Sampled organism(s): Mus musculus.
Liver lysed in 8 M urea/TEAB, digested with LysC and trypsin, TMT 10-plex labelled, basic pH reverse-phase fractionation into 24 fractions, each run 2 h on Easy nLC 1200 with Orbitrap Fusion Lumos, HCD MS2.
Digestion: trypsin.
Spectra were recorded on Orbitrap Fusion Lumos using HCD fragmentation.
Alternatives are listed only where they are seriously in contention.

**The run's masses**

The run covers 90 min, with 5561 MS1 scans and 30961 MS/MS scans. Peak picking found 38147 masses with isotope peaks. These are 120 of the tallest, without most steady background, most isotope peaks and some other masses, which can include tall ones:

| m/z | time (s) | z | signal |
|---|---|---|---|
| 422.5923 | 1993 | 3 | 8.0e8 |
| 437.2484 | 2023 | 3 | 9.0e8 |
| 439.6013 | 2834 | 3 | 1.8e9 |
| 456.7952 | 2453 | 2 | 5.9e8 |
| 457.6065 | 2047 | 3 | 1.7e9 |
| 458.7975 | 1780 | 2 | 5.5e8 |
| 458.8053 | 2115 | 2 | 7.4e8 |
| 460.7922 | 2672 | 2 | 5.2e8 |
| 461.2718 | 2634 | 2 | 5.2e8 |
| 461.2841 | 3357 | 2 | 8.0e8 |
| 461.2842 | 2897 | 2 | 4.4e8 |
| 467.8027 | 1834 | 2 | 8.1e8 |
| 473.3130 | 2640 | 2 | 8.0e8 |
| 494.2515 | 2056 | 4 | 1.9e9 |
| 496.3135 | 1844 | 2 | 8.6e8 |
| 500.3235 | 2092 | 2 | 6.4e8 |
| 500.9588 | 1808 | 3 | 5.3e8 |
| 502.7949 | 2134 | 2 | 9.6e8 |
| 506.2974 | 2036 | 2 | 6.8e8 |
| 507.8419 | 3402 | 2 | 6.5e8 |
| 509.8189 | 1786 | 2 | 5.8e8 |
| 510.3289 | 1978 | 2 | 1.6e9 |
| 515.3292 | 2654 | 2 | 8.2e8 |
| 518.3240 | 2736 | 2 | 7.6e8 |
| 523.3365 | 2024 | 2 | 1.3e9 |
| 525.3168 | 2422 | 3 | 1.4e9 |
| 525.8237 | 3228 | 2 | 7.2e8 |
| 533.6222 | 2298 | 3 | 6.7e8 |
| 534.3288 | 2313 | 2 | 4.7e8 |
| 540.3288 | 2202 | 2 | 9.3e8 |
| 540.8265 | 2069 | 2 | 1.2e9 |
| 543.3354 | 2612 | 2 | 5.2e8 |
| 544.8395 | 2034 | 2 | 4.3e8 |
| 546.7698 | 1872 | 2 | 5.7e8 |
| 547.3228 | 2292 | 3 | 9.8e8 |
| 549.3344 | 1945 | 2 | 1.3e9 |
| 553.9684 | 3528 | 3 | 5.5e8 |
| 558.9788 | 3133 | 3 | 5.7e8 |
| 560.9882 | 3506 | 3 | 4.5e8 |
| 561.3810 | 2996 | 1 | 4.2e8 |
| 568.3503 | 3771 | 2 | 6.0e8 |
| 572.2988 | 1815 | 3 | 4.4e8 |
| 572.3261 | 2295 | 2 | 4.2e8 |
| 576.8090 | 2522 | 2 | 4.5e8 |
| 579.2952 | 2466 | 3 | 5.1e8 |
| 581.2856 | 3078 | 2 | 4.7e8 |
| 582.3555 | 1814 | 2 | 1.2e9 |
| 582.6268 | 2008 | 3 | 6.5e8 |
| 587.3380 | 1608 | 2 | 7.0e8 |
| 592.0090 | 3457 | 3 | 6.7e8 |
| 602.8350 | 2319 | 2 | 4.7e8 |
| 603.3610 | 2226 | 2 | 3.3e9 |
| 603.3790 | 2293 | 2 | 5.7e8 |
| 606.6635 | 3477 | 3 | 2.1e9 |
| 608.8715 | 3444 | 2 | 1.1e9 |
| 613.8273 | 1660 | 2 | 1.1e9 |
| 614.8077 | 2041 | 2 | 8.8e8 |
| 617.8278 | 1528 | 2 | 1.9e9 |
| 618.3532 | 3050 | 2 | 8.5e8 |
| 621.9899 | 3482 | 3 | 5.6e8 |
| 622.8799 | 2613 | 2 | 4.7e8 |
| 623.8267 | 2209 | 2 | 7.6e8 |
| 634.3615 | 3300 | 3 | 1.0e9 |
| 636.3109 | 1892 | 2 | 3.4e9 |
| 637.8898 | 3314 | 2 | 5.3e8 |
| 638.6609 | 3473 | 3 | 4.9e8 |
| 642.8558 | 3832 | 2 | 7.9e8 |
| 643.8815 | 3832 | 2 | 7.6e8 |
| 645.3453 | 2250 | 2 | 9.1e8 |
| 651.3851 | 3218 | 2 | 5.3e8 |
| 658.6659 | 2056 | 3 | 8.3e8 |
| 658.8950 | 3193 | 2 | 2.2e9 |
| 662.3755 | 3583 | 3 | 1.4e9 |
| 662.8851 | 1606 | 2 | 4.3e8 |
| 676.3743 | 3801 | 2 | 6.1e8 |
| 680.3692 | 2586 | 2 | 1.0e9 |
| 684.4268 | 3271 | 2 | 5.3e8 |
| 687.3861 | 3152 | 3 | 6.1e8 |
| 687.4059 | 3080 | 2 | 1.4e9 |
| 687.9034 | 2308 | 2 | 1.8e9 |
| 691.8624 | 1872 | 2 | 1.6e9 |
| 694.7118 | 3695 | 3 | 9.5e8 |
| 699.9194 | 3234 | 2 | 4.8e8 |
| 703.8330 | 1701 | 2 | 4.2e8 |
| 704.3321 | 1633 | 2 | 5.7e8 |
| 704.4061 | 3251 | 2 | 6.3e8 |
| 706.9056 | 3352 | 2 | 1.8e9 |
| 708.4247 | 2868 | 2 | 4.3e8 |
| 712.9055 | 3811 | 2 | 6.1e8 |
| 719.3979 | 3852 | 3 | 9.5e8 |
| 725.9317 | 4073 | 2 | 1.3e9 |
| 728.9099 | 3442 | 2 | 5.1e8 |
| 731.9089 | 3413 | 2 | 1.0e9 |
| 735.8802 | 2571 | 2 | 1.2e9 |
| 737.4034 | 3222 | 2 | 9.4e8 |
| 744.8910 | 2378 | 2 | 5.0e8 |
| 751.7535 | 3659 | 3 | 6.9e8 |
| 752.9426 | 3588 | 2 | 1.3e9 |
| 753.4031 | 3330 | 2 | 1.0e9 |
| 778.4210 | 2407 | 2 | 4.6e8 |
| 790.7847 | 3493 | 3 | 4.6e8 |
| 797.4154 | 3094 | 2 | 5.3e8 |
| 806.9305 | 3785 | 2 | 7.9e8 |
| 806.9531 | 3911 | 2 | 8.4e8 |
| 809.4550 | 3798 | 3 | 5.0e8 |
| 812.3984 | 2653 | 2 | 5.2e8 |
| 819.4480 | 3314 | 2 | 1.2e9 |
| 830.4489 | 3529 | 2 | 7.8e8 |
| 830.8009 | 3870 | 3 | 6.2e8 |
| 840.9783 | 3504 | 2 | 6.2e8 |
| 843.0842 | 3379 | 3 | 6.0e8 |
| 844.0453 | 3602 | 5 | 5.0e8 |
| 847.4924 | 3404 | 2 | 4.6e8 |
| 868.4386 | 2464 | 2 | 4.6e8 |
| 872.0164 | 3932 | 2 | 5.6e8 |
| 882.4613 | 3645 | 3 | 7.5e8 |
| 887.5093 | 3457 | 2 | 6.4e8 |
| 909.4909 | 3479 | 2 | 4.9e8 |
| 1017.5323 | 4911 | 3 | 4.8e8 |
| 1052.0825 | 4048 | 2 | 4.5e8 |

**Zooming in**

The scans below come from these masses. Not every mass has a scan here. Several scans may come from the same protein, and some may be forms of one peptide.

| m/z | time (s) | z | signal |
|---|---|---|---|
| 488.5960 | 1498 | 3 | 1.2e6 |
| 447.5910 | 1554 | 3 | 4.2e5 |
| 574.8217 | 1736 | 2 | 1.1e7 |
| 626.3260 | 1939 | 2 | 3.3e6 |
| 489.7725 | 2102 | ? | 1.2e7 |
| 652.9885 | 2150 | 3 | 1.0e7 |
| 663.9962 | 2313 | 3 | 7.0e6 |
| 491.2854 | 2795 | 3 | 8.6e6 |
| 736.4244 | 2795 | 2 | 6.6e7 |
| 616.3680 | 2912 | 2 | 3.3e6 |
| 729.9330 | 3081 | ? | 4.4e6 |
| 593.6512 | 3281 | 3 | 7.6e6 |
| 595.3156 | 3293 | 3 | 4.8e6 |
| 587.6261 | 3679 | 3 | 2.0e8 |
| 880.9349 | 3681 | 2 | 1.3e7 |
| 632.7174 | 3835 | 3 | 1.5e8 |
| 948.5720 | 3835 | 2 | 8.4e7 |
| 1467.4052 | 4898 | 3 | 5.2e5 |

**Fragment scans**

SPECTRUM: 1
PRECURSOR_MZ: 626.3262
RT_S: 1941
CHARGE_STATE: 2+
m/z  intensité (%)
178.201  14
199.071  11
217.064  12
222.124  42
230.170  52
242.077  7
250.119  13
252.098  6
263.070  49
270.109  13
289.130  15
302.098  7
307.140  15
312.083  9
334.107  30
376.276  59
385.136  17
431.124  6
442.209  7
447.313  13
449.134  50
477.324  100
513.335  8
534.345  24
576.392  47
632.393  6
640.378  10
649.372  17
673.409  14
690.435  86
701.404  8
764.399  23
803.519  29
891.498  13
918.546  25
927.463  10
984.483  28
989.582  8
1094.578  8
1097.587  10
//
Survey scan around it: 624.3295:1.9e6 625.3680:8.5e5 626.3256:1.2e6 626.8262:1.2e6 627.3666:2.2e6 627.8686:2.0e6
Match: M(+15.99)DADINVTK(+229.16)
Estimated confidence: 99%
Other contenders: nothing close
From: Formin-binding protein 1 (Fnbp1, Q80TY0)
Peak assignments: [(199.071, "b2-CH4SO"), (230.170, "tag ion"), (263.070, "b2"), (270.109, "b3-CH4SO"), (302.098, "int(DAD)"), (334.107, "b3"), (376.276, "y1"), (385.136, "b4-CH4SO"), (431.124, "b4-H2O"), (449.134, "b4"), (477.324, "y2"), (576.392, "y3"), (673.409, "y4-NH3"), (690.435, "y4"), (803.519, "y5"), (918.546, "y6"), (989.582, "y7")]

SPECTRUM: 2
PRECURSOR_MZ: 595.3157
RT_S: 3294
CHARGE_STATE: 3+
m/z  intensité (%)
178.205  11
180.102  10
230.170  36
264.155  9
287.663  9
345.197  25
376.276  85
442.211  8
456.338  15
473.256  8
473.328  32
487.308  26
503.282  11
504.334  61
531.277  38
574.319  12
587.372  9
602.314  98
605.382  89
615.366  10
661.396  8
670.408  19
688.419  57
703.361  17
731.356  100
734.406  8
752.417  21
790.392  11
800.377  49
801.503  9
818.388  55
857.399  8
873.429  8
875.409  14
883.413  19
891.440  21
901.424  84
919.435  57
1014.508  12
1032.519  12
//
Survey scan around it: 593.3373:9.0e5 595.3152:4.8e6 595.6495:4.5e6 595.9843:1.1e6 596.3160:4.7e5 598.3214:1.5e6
Match: (+229.16)-DWAESTLM(+15.99)TQK(+229.16)
Estimated confidence: 99%
Other contenders: nothing close
From: Coagulation factor X (F10, O88947)
Peak assignments: [(230.170, "tag ion"), (345.197, "b1"), (376.276, "y1"), (487.308, "y2-NH3"), (503.282, "a2"), (504.334, "y2"), (531.277, "b2"), (574.319, "a3"), (587.372, "y3-H2O"), (602.314, "b3"), (605.382, "y3"), (688.419, "y4-CH4SO"), (703.361, "a4"), (731.356, "b4"), (734.406, "y4-H2O"), (752.417, "y4"), (790.392, "a5"), (800.377, "b5-H2O"), (801.503, "y5-CH4SO"), (818.388, "b5"), (891.440, "a6"), (901.424, "b6-H2O"), (919.435, "b6"), (1014.508, "b7-H2O"), (1032.519, "b7")]

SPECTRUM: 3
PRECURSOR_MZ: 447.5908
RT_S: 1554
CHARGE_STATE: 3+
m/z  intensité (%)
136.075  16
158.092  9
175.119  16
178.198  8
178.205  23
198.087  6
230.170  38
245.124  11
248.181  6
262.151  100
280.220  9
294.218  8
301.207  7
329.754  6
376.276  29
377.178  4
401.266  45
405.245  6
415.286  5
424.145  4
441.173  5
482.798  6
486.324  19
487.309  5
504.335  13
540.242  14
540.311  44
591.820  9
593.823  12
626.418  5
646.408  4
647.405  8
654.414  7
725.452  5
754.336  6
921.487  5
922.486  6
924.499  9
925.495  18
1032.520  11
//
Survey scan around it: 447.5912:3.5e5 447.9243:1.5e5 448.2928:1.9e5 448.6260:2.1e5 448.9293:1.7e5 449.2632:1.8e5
Match: (+229.16)-K(+229.16)VDYDSR
Estimated confidence: 99%
Other contenders: nothing close
From: E3 ubiquitin-protein ligase RBBP6 (Rbbp6, P97868)
Peak assignments: [(136.075, "imm(Y)"), (158.092, "y1-NH3"), (175.119, "y1"), (230.170, "tag ion"), (245.124, "y2-NH3"), (262.151, "y2"), (294.218, "b1++"), (377.178, "y3"), (401.266, "b3++"), (482.798, "b4++"), (540.242, "y4"), (540.311, "b5++"), (754.336, "y6")]

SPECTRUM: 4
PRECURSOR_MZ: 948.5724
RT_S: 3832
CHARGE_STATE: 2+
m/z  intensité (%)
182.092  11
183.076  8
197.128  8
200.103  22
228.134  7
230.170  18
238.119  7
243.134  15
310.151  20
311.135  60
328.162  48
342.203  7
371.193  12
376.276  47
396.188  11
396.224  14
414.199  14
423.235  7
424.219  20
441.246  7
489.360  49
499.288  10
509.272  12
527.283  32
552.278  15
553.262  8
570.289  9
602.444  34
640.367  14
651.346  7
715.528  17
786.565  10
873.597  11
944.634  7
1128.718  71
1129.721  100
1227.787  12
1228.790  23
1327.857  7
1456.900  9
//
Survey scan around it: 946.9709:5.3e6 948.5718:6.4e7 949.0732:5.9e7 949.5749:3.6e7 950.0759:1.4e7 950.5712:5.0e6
Match: QAQIEVVPSASALIIK(+229.16)
Estimated confidence: 99%
Other contenders: nothing close
From: Large ribosomal subunit protein uL11 (Rpl12, P35979)
Peak assignments: [(182.092, "b2-H2O"), (183.076, "b2-NH3"), (197.128, "int(VP)"), (200.103, "b2"), (230.170, "tag ion"), (243.134, "int(IE)"), (310.151, "b3-H2O"), (311.135, "b3-NH3"), (328.162, "b3"), (342.203, "int(IEV)"), (371.193, "int(QIE)"), (376.276, "y1"), (414.199, "int(PSASA)"), (423.235, "b4-H2O"), (424.219, "b4-NH3"), (441.246, "b4"), (489.360, "y2"), (527.283, "int(PSASAL)"), (552.278, "b5-H2O"), (553.262, "b5-NH3"), (570.289, "b5"), (602.444, "y3"), (651.346, "b6-H2O"), (715.528, "y4"), (786.565, "y5"), (873.597, "y6"), (944.634, "y7"), (1128.718, "y9"), (1129.721, "y9 iso1"), (1227.787, "y10")]

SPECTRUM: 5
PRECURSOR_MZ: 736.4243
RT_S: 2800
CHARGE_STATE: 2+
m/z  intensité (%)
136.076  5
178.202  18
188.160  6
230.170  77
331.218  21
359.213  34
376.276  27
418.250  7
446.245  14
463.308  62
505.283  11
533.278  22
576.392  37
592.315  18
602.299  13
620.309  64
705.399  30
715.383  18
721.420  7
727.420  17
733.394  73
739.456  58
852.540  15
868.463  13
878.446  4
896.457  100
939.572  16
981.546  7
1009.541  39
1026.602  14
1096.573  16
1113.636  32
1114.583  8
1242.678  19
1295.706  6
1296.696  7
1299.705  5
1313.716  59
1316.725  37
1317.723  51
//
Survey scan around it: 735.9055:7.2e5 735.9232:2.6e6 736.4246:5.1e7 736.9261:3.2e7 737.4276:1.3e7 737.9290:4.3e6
Match: (+229.16)-ESSSIYISK(+229.16)
Estimated confidence: 99%
Other contenders: nothing close
From: UDP-glucose 6-dehydrogenase (Ugdh, O70475)
Peak assignments: [(136.076, "imm(Y)"), (230.170, "tag ion"), (331.218, "a1"), (359.213, "b1"), (376.276, "y1"), (418.250, "a2"), (446.245, "b2"), (463.308, "y2"), (505.283, "a3"), (533.278, "b3"), (576.392, "y3"), (592.315, "a4"), (602.299, "b4-H2O"), (620.309, "b4"), (705.399, "a5"), (715.383, "b5-H2O"), (727.420, "precursor-H2O++"), (733.394, "b5"), (739.456, "y4"), (852.540, "y5"), (868.463, "a6"), (878.446, "b6-H2O"), (896.457, "b6"), (939.572, "y6"), (981.546, "a7"), (1009.541, "b7"), (1026.602, "y7"), (1096.573, "b8"), (1113.636, "y8")]

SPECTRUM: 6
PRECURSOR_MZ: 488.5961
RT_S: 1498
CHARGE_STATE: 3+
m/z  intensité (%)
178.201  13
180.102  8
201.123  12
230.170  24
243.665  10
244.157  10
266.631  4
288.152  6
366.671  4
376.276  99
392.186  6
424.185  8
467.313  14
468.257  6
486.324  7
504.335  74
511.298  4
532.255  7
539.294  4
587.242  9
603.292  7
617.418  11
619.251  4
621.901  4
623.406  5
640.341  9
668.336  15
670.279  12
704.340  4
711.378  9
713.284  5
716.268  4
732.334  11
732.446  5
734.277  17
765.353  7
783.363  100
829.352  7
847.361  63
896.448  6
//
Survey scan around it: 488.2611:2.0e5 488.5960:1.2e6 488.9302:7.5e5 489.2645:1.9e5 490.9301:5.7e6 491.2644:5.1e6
Match: LM(+15.99)RDAEDLQK(+229.16)
Estimated confidence: 99%
Other contenders: nothing close
From: Apolipoprotein E (Apoe, P08226)
Peak assignments: [(230.170, "tag ion"), (244.157, "y2-NH3++"), (266.631, "b4++"), (366.671, "b6++"), (376.276, "y1"), (424.185, "b7++"), (468.257, "b4-CH4SO"), (486.324, "y2-H2O"), (504.335, "y2"), (532.255, "b4"), (539.294, "b5-CH4SO"), (603.292, "b5"), (617.418, "y3"), (668.336, "b6-CH4SO"), (704.340, "a6"), (732.334, "b6"), (732.446, "y4"), (783.363, "b7-CH4SO"), (829.352, "b7-H2O"), (847.361, "b7"), (896.448, "b8-CH4SO")]

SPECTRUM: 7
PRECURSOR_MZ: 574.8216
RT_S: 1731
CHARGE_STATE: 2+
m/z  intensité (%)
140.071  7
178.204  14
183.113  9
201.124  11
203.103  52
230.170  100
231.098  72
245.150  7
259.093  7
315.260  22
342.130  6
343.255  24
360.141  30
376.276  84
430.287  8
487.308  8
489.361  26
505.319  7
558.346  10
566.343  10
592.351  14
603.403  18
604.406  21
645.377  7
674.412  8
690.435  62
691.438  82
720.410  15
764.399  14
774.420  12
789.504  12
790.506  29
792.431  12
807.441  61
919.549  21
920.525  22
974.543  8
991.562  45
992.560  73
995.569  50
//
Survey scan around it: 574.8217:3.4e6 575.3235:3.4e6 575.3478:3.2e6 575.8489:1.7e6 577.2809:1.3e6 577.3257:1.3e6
Match: TEEVSNLK(+229.16)
Estimated confidence: 99%
Other contenders: nothing close
From: La-related protein 1 (Larp1, Q6ZQ58)
Peak assignments: [(203.103, "a2"), (230.170, "tag ion"), (231.098, "b2"), (342.130, "b3-H2O"), (360.141, "b3"), (376.276, "y1"), (489.361, "y2"), (603.403, "y3"), (690.435, "y4"), (789.504, "y5")]

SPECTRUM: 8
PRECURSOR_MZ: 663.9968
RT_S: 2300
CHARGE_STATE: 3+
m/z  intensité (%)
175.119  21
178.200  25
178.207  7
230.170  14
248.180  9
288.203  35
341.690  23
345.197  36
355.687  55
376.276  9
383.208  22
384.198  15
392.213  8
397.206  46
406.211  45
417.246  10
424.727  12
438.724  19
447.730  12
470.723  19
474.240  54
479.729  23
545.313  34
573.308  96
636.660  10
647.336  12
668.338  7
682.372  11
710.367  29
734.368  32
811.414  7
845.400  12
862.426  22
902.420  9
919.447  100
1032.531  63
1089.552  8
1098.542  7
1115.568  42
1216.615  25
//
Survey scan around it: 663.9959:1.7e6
Match: (+229.16)-N(+0.98)EVHTM(+15.99)LGQSTEEIR
Estimated confidence: 99%
Other contenders: nothing close
From: Apolipoprotein E (Apoe, P08226)
Peak assignments: [(175.119, "y1"), (230.170, "tag ion"), (288.203, "y2"), (345.197, "b1"), (355.687, "b4++"), (397.206, "b5-H2O++"), (406.211, "b5++"), (417.246, "y3"), (470.723, "b6-H2O++"), (474.240, "b2"), (479.729, "b6++"), (545.313, "a3"), (573.308, "b3"), (647.336, "y5"), (682.372, "a4"), (710.367, "b4"), (734.368, "y6"), (811.414, "b5"), (845.400, "y7-NH3"), (862.426, "y7"), (902.420, "y8-NH3"), (919.447, "y8"), (1032.531, "y9"), (1115.568, "y10-CH4SO"), (1216.615, "y11-CH4SO")]

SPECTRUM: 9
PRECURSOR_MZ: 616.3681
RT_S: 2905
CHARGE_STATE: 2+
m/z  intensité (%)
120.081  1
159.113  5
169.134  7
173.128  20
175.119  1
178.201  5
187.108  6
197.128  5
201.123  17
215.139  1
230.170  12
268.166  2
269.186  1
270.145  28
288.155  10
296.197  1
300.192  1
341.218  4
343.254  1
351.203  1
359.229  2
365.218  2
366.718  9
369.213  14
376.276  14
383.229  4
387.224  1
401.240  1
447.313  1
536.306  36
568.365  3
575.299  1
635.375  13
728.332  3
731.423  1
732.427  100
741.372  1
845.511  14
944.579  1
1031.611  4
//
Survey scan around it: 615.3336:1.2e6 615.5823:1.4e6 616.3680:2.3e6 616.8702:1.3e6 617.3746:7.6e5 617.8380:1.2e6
Match: TVSVLPVC(+57.02)K(+229.16)
Estimated confidence: 99%
Other contenders: nothing close
From: NHL repeat-containing protein 2 (Nhlrc2, Q8BZW8)
Peak assignments: [(159.113, "int(VS-CO)"), (169.134, "int(PV-CO)"), (173.128, "a2"), (187.108, "int(VS)"), (197.128, "int(PV)"), (201.123, "b2"), (230.170, "tag ion"), (270.145, "b3-H2O"), (288.155, "b3"), (300.192, "int(SVL)"), (359.229, "a4"), (366.718, "y4++"), (369.213, "b4-H2O"), (376.276, "y1"), (387.224, "b4"), (536.306, "y2"), (635.375, "y3"), (732.427, "y4"), (845.511, "y5"), (944.579, "y6"), (1031.611, "y7")]

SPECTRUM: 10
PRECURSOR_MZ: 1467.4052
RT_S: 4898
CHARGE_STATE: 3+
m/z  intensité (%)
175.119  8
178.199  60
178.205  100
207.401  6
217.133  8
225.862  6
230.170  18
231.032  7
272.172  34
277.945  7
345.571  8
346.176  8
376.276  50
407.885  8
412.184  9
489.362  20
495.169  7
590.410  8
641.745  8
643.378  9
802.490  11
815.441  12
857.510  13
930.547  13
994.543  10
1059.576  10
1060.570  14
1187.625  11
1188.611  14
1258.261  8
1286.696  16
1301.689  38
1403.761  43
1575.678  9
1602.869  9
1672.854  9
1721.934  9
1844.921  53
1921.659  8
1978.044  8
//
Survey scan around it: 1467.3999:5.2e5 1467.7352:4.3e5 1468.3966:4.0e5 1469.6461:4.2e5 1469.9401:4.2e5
Match: (+229.16)-WVQTLSDQVQEELQSSQVTQELTALMEDTM(+15.99)TEVK(+229.16) picked at isotope +1
Estimated confidence: 35%
Other contenders: (+229.16)-WVQTLSDQVQEELQSSQVTQELTALM(+15.99)EDTMTEVK(+229.16) picked at isotope +1 (confidence 25%)
The fragments leave the site open.
From: Apolipoprotein E (Apoe, P08226), if the peptide is right
Peak assignments (first sequence): [(230.170, "tag ion"), (376.276, "y1"), (643.378, "b3"), (857.510, "b5"), (1059.576, "b7"), (1187.625, "b8"), (1286.696, "b9"), (1672.854, "b12")]

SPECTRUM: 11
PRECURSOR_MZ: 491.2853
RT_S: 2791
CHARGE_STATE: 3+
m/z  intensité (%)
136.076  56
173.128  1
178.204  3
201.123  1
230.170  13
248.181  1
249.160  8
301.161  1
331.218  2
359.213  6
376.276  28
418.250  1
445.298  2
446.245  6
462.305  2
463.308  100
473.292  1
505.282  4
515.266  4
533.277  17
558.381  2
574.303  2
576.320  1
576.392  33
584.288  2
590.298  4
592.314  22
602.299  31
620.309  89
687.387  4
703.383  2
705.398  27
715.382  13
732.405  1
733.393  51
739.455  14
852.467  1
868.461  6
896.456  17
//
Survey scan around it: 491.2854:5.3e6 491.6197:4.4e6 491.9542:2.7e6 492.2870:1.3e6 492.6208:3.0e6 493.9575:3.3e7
The same neutral mass as scan 5, at another charge and at about the same time. Shared peaks include that scan's b3, b4, b5, b6, y1, y2, y3 and y4.
Match: (+229.16)-ESSSIYISK(+229.16)
Estimated confidence: 99%
Other contenders: nothing close
From: UDP-glucose 6-dehydrogenase (Ugdh, O70475)
Peak assignments: [(136.076, "imm(Y)"), (173.128, "int(SI-CO)"), (201.123, "int(SI)"), (230.170, "tag ion"), (331.218, "a1"), (359.213, "b1"), (376.276, "y1"), (418.250, "a2"), (445.298, "y2-H2O"), (446.245, "b2"), (463.308, "y2"), (505.282, "a3"), (515.266, "b3-H2O"), (533.277, "b3"), (558.381, "y3-H2O"), (576.392, "y3"), (592.314, "a4"), (602.299, "b4-H2O"), (620.309, "b4"), (705.398, "a5"), (715.382, "b5-H2O"), (733.393, "b5"), (739.455, "y4"), (868.461, "a6"), (896.456, "b6")]

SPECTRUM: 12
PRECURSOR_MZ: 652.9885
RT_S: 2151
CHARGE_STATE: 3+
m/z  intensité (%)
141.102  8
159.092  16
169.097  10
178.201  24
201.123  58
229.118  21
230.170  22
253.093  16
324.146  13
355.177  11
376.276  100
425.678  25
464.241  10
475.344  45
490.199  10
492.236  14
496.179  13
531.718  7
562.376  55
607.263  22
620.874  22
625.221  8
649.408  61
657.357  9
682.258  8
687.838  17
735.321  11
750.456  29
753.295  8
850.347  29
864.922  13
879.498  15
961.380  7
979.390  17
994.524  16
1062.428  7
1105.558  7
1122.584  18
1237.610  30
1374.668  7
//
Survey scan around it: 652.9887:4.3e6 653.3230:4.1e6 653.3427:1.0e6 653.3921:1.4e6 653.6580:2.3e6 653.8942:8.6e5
Match: VEPAWHDQDETSSVK(+229.16)
Estimated confidence: 99%
Other contenders: nothing close
From: La-related protein 1 (Larp1, Q6ZQ58)
Peak assignments: [(141.102, "int(PA-CO)"), (159.092, "imm(W)"), (169.097, "int(PA)"), (201.123, "a2"), (229.118, "b2"), (230.170, "tag ion"), (253.093, "int(HD)"), (324.146, "int(WH)"), (355.177, "int(PAW)"), (376.276, "y1"), (475.344, "y2"), (492.236, "int(PAWH)"), (496.179, "int(HDQD)"), (562.376, "y3"), (607.263, "int(PAWHD)"), (649.408, "y4"), (687.838, "y10++"), (735.321, "int(PAWHDQ)"), (750.456, "y5"), (864.922, "y13++"), (879.498, "y6"), (994.524, "y7"), (1105.558, "y8-NH3"), (1122.584, "y8"), (1237.610, "y9"), (1374.668, "y10")]

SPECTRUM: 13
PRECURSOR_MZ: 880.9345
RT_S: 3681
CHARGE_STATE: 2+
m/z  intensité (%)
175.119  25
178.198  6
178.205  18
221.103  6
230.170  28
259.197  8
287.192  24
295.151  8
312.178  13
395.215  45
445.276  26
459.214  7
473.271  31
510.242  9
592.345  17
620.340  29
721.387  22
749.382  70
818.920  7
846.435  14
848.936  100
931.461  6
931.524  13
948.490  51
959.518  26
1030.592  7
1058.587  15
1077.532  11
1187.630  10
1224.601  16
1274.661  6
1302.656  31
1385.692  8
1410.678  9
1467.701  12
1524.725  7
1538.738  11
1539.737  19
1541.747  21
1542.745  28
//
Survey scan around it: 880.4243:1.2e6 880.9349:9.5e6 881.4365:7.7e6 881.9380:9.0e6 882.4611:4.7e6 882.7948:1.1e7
Match: (+229.16)-GWFEPIVEDM(+15.99)HR
Estimated confidence: 99%
Other contenders: nothing close
From: Apolipoprotein E (Apoe, P08226)
Peak assignments: [(175.119, "y1"), (230.170, "tag ion"), (259.197, "a1"), (287.192, "b1"), (295.151, "y2-NH3"), (312.178, "y2"), (395.215, "y3-CH4SO"), (445.276, "a2"), (459.214, "y3"), (473.271, "b2"), (510.242, "y4-CH4SO"), (592.345, "a3"), (620.340, "b3"), (721.387, "a4"), (749.382, "b4"), (846.435, "b5"), (848.936, "precursor-CH4SO++"), (931.524, "a6"), (948.490, "y8-CH4SO"), (959.518, "b6"), (1030.592, "a7"), (1058.587, "b7"), (1077.532, "y9-CH4SO"), (1187.630, "b8"), (1224.601, "y10-CH4SO"), (1274.661, "a9"), (1302.656, "b9"), (1385.692, "b10-CH4SO"), (1410.678, "y11-CH4SO")]

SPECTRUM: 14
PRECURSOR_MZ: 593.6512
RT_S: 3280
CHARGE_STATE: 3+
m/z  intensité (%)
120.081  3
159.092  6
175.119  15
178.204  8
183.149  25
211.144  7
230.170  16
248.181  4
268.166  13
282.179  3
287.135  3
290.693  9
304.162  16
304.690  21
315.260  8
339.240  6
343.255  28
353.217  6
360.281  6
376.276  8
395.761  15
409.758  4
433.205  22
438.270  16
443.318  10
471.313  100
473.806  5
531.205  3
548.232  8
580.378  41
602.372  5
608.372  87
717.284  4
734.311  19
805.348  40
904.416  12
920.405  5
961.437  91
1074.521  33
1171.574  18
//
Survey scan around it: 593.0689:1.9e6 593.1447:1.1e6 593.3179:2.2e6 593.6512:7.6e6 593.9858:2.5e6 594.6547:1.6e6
Match: (+229.16)-LQHPLGVAWDEER
Estimated confidence: 99%
Other contenders: nothing close
From: NHL repeat-containing protein 2 (Nhlrc2, Q8BZW8)
Peak assignments: [(159.092, "imm(W)"), (175.119, "y1"), (183.149, "int(PL-CO)"), (211.144, "int(PL)"), (230.170, "tag ion"), (268.166, "int(PLG)"), (287.135, "y2-NH3"), (304.162, "y2"), (304.690, "b3++"), (315.260, "a1"), (343.255, "b1"), (353.217, "b4++"), (409.758, "b5++"), (433.205, "y3"), (438.270, "b6++"), (443.318, "a2"), (471.313, "b2"), (531.205, "y4-NH3"), (548.232, "y4"), (580.378, "a3"), (608.372, "b3"), (717.284, "y5-NH3"), (734.311, "y5"), (805.348, "y6"), (904.416, "y7"), (961.437, "y8"), (1074.521, "y9"), (1171.574, "y10")]

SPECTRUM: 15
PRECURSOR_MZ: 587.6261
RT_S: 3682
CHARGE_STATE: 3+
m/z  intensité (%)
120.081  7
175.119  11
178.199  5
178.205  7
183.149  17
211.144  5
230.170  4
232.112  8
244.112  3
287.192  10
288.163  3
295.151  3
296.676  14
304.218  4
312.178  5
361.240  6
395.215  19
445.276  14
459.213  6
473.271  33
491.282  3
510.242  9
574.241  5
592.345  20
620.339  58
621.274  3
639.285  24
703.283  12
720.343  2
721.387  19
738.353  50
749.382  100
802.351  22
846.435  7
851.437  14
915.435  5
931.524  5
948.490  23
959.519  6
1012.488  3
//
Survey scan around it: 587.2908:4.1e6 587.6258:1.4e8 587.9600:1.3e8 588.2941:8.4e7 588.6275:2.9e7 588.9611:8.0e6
The same neutral mass as scan 13, at another charge and at about the same time. Recurring here: scan 13's b2, b3, b4, b5, b6, y1, y2 and y3.
Match: (+229.16)-GWFEPIVEDM(+15.99)HR
Estimated confidence: 99%
Other contenders: nothing close
From: Apolipoprotein E (Apoe, P08226)
Peak assignments: [(120.081, "imm(F)"), (175.119, "y1"), (183.149, "int(PI-CO)"), (211.144, "int(PI)"), (230.170, "tag ion"), (287.192, "b1"), (295.151, "y2-NH3"), (312.178, "y2"), (395.215, "y3-CH4SO"), (445.276, "a2"), (459.213, "y3"), (473.271, "b2"), (510.242, "y4-CH4SO"), (574.241, "y4"), (592.345, "a3"), (620.339, "b3"), (639.285, "y5-CH4SO"), (703.283, "y5"), (721.387, "a4"), (738.353, "y6-CH4SO"), (749.382, "b4"), (802.351, "y6"), (846.435, "b5"), (851.437, "y7-CH4SO"), (915.435, "y7"), (931.524, "a6"), (948.490, "y8-CH4SO"), (959.519, "b6"), (1012.488, "y8")]

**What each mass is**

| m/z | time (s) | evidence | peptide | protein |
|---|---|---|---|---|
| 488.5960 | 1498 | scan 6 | LM(+15.99)RDAEDLQK(+229.16) | Apoe |
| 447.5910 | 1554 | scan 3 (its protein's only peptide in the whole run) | (+229.16)-K(+229.16)VDYDSR | Rbbp6 (rests on one peptide) |
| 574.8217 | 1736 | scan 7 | TEEVSNLK(+229.16) | Larp1 |
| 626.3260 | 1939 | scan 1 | M(+15.99)DADINVTK(+229.16) | Fnbp1 |
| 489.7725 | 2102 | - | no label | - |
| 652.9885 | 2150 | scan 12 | VEPAWHDQDETSSVK(+229.16) | Larp1 |
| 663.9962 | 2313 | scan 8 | (+229.16)-N(+0.98)EVHTM(+15.99)LGQSTEEIR | Apoe |
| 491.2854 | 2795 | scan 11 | (+229.16)-ESSSIYISK(+229.16) | Ugdh |
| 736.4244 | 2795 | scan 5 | (+229.16)-ESSSIYISK(+229.16) | Ugdh |
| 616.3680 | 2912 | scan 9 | TVSVLPVC(+57.02)K(+229.16) | Nhlrc2 |
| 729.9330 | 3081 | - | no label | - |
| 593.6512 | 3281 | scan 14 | (+229.16)-LQHPLGVAWDEER | Nhlrc2 |
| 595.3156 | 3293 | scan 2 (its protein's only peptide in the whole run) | (+229.16)-DWAESTLM(+15.99)TQK(+229.16) | F10 (rests on one peptide) |
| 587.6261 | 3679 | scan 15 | (+229.16)-GWFEPIVEDM(+15.99)HR | Apoe |
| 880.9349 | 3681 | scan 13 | (+229.16)-GWFEPIVEDM(+15.99)HR | Apoe |
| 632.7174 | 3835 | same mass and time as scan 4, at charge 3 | QAQIEVVPSASALIIK(+229.16) | Rpl12 |
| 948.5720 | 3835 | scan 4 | QAQIEVVPSASALIIK(+229.16) | Rpl12 |
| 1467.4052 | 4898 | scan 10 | (+229.16)-WVQTLSDQVQEELQSSQVTQELTALMEDTM(+15.99)TEVK(+229.16) picked at isotope +1 (only a guess) | Apoe, if the peptide is right |

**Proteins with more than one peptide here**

- Scans 6, 8, 13 and 15: 3 peptides of Apolipoprotein E (Apoe, P08226). These scans cover residues 130-144, 158-167 and 273-284 of its 311 residues. Scan 10 may belong here too.
- Scans 7 and 12: 2 peptides of La-related protein 1 (Larp1, Q6ZQ58). These scans cover residues 287-301 and 509-516 of its 1072 residues.
- Scans 9 and 14: 2 peptides of NHL repeat-containing protein 2 (Nhlrc2, Q8BZW8). These scans cover residues 474-486 and 564-572 of its 725 residues.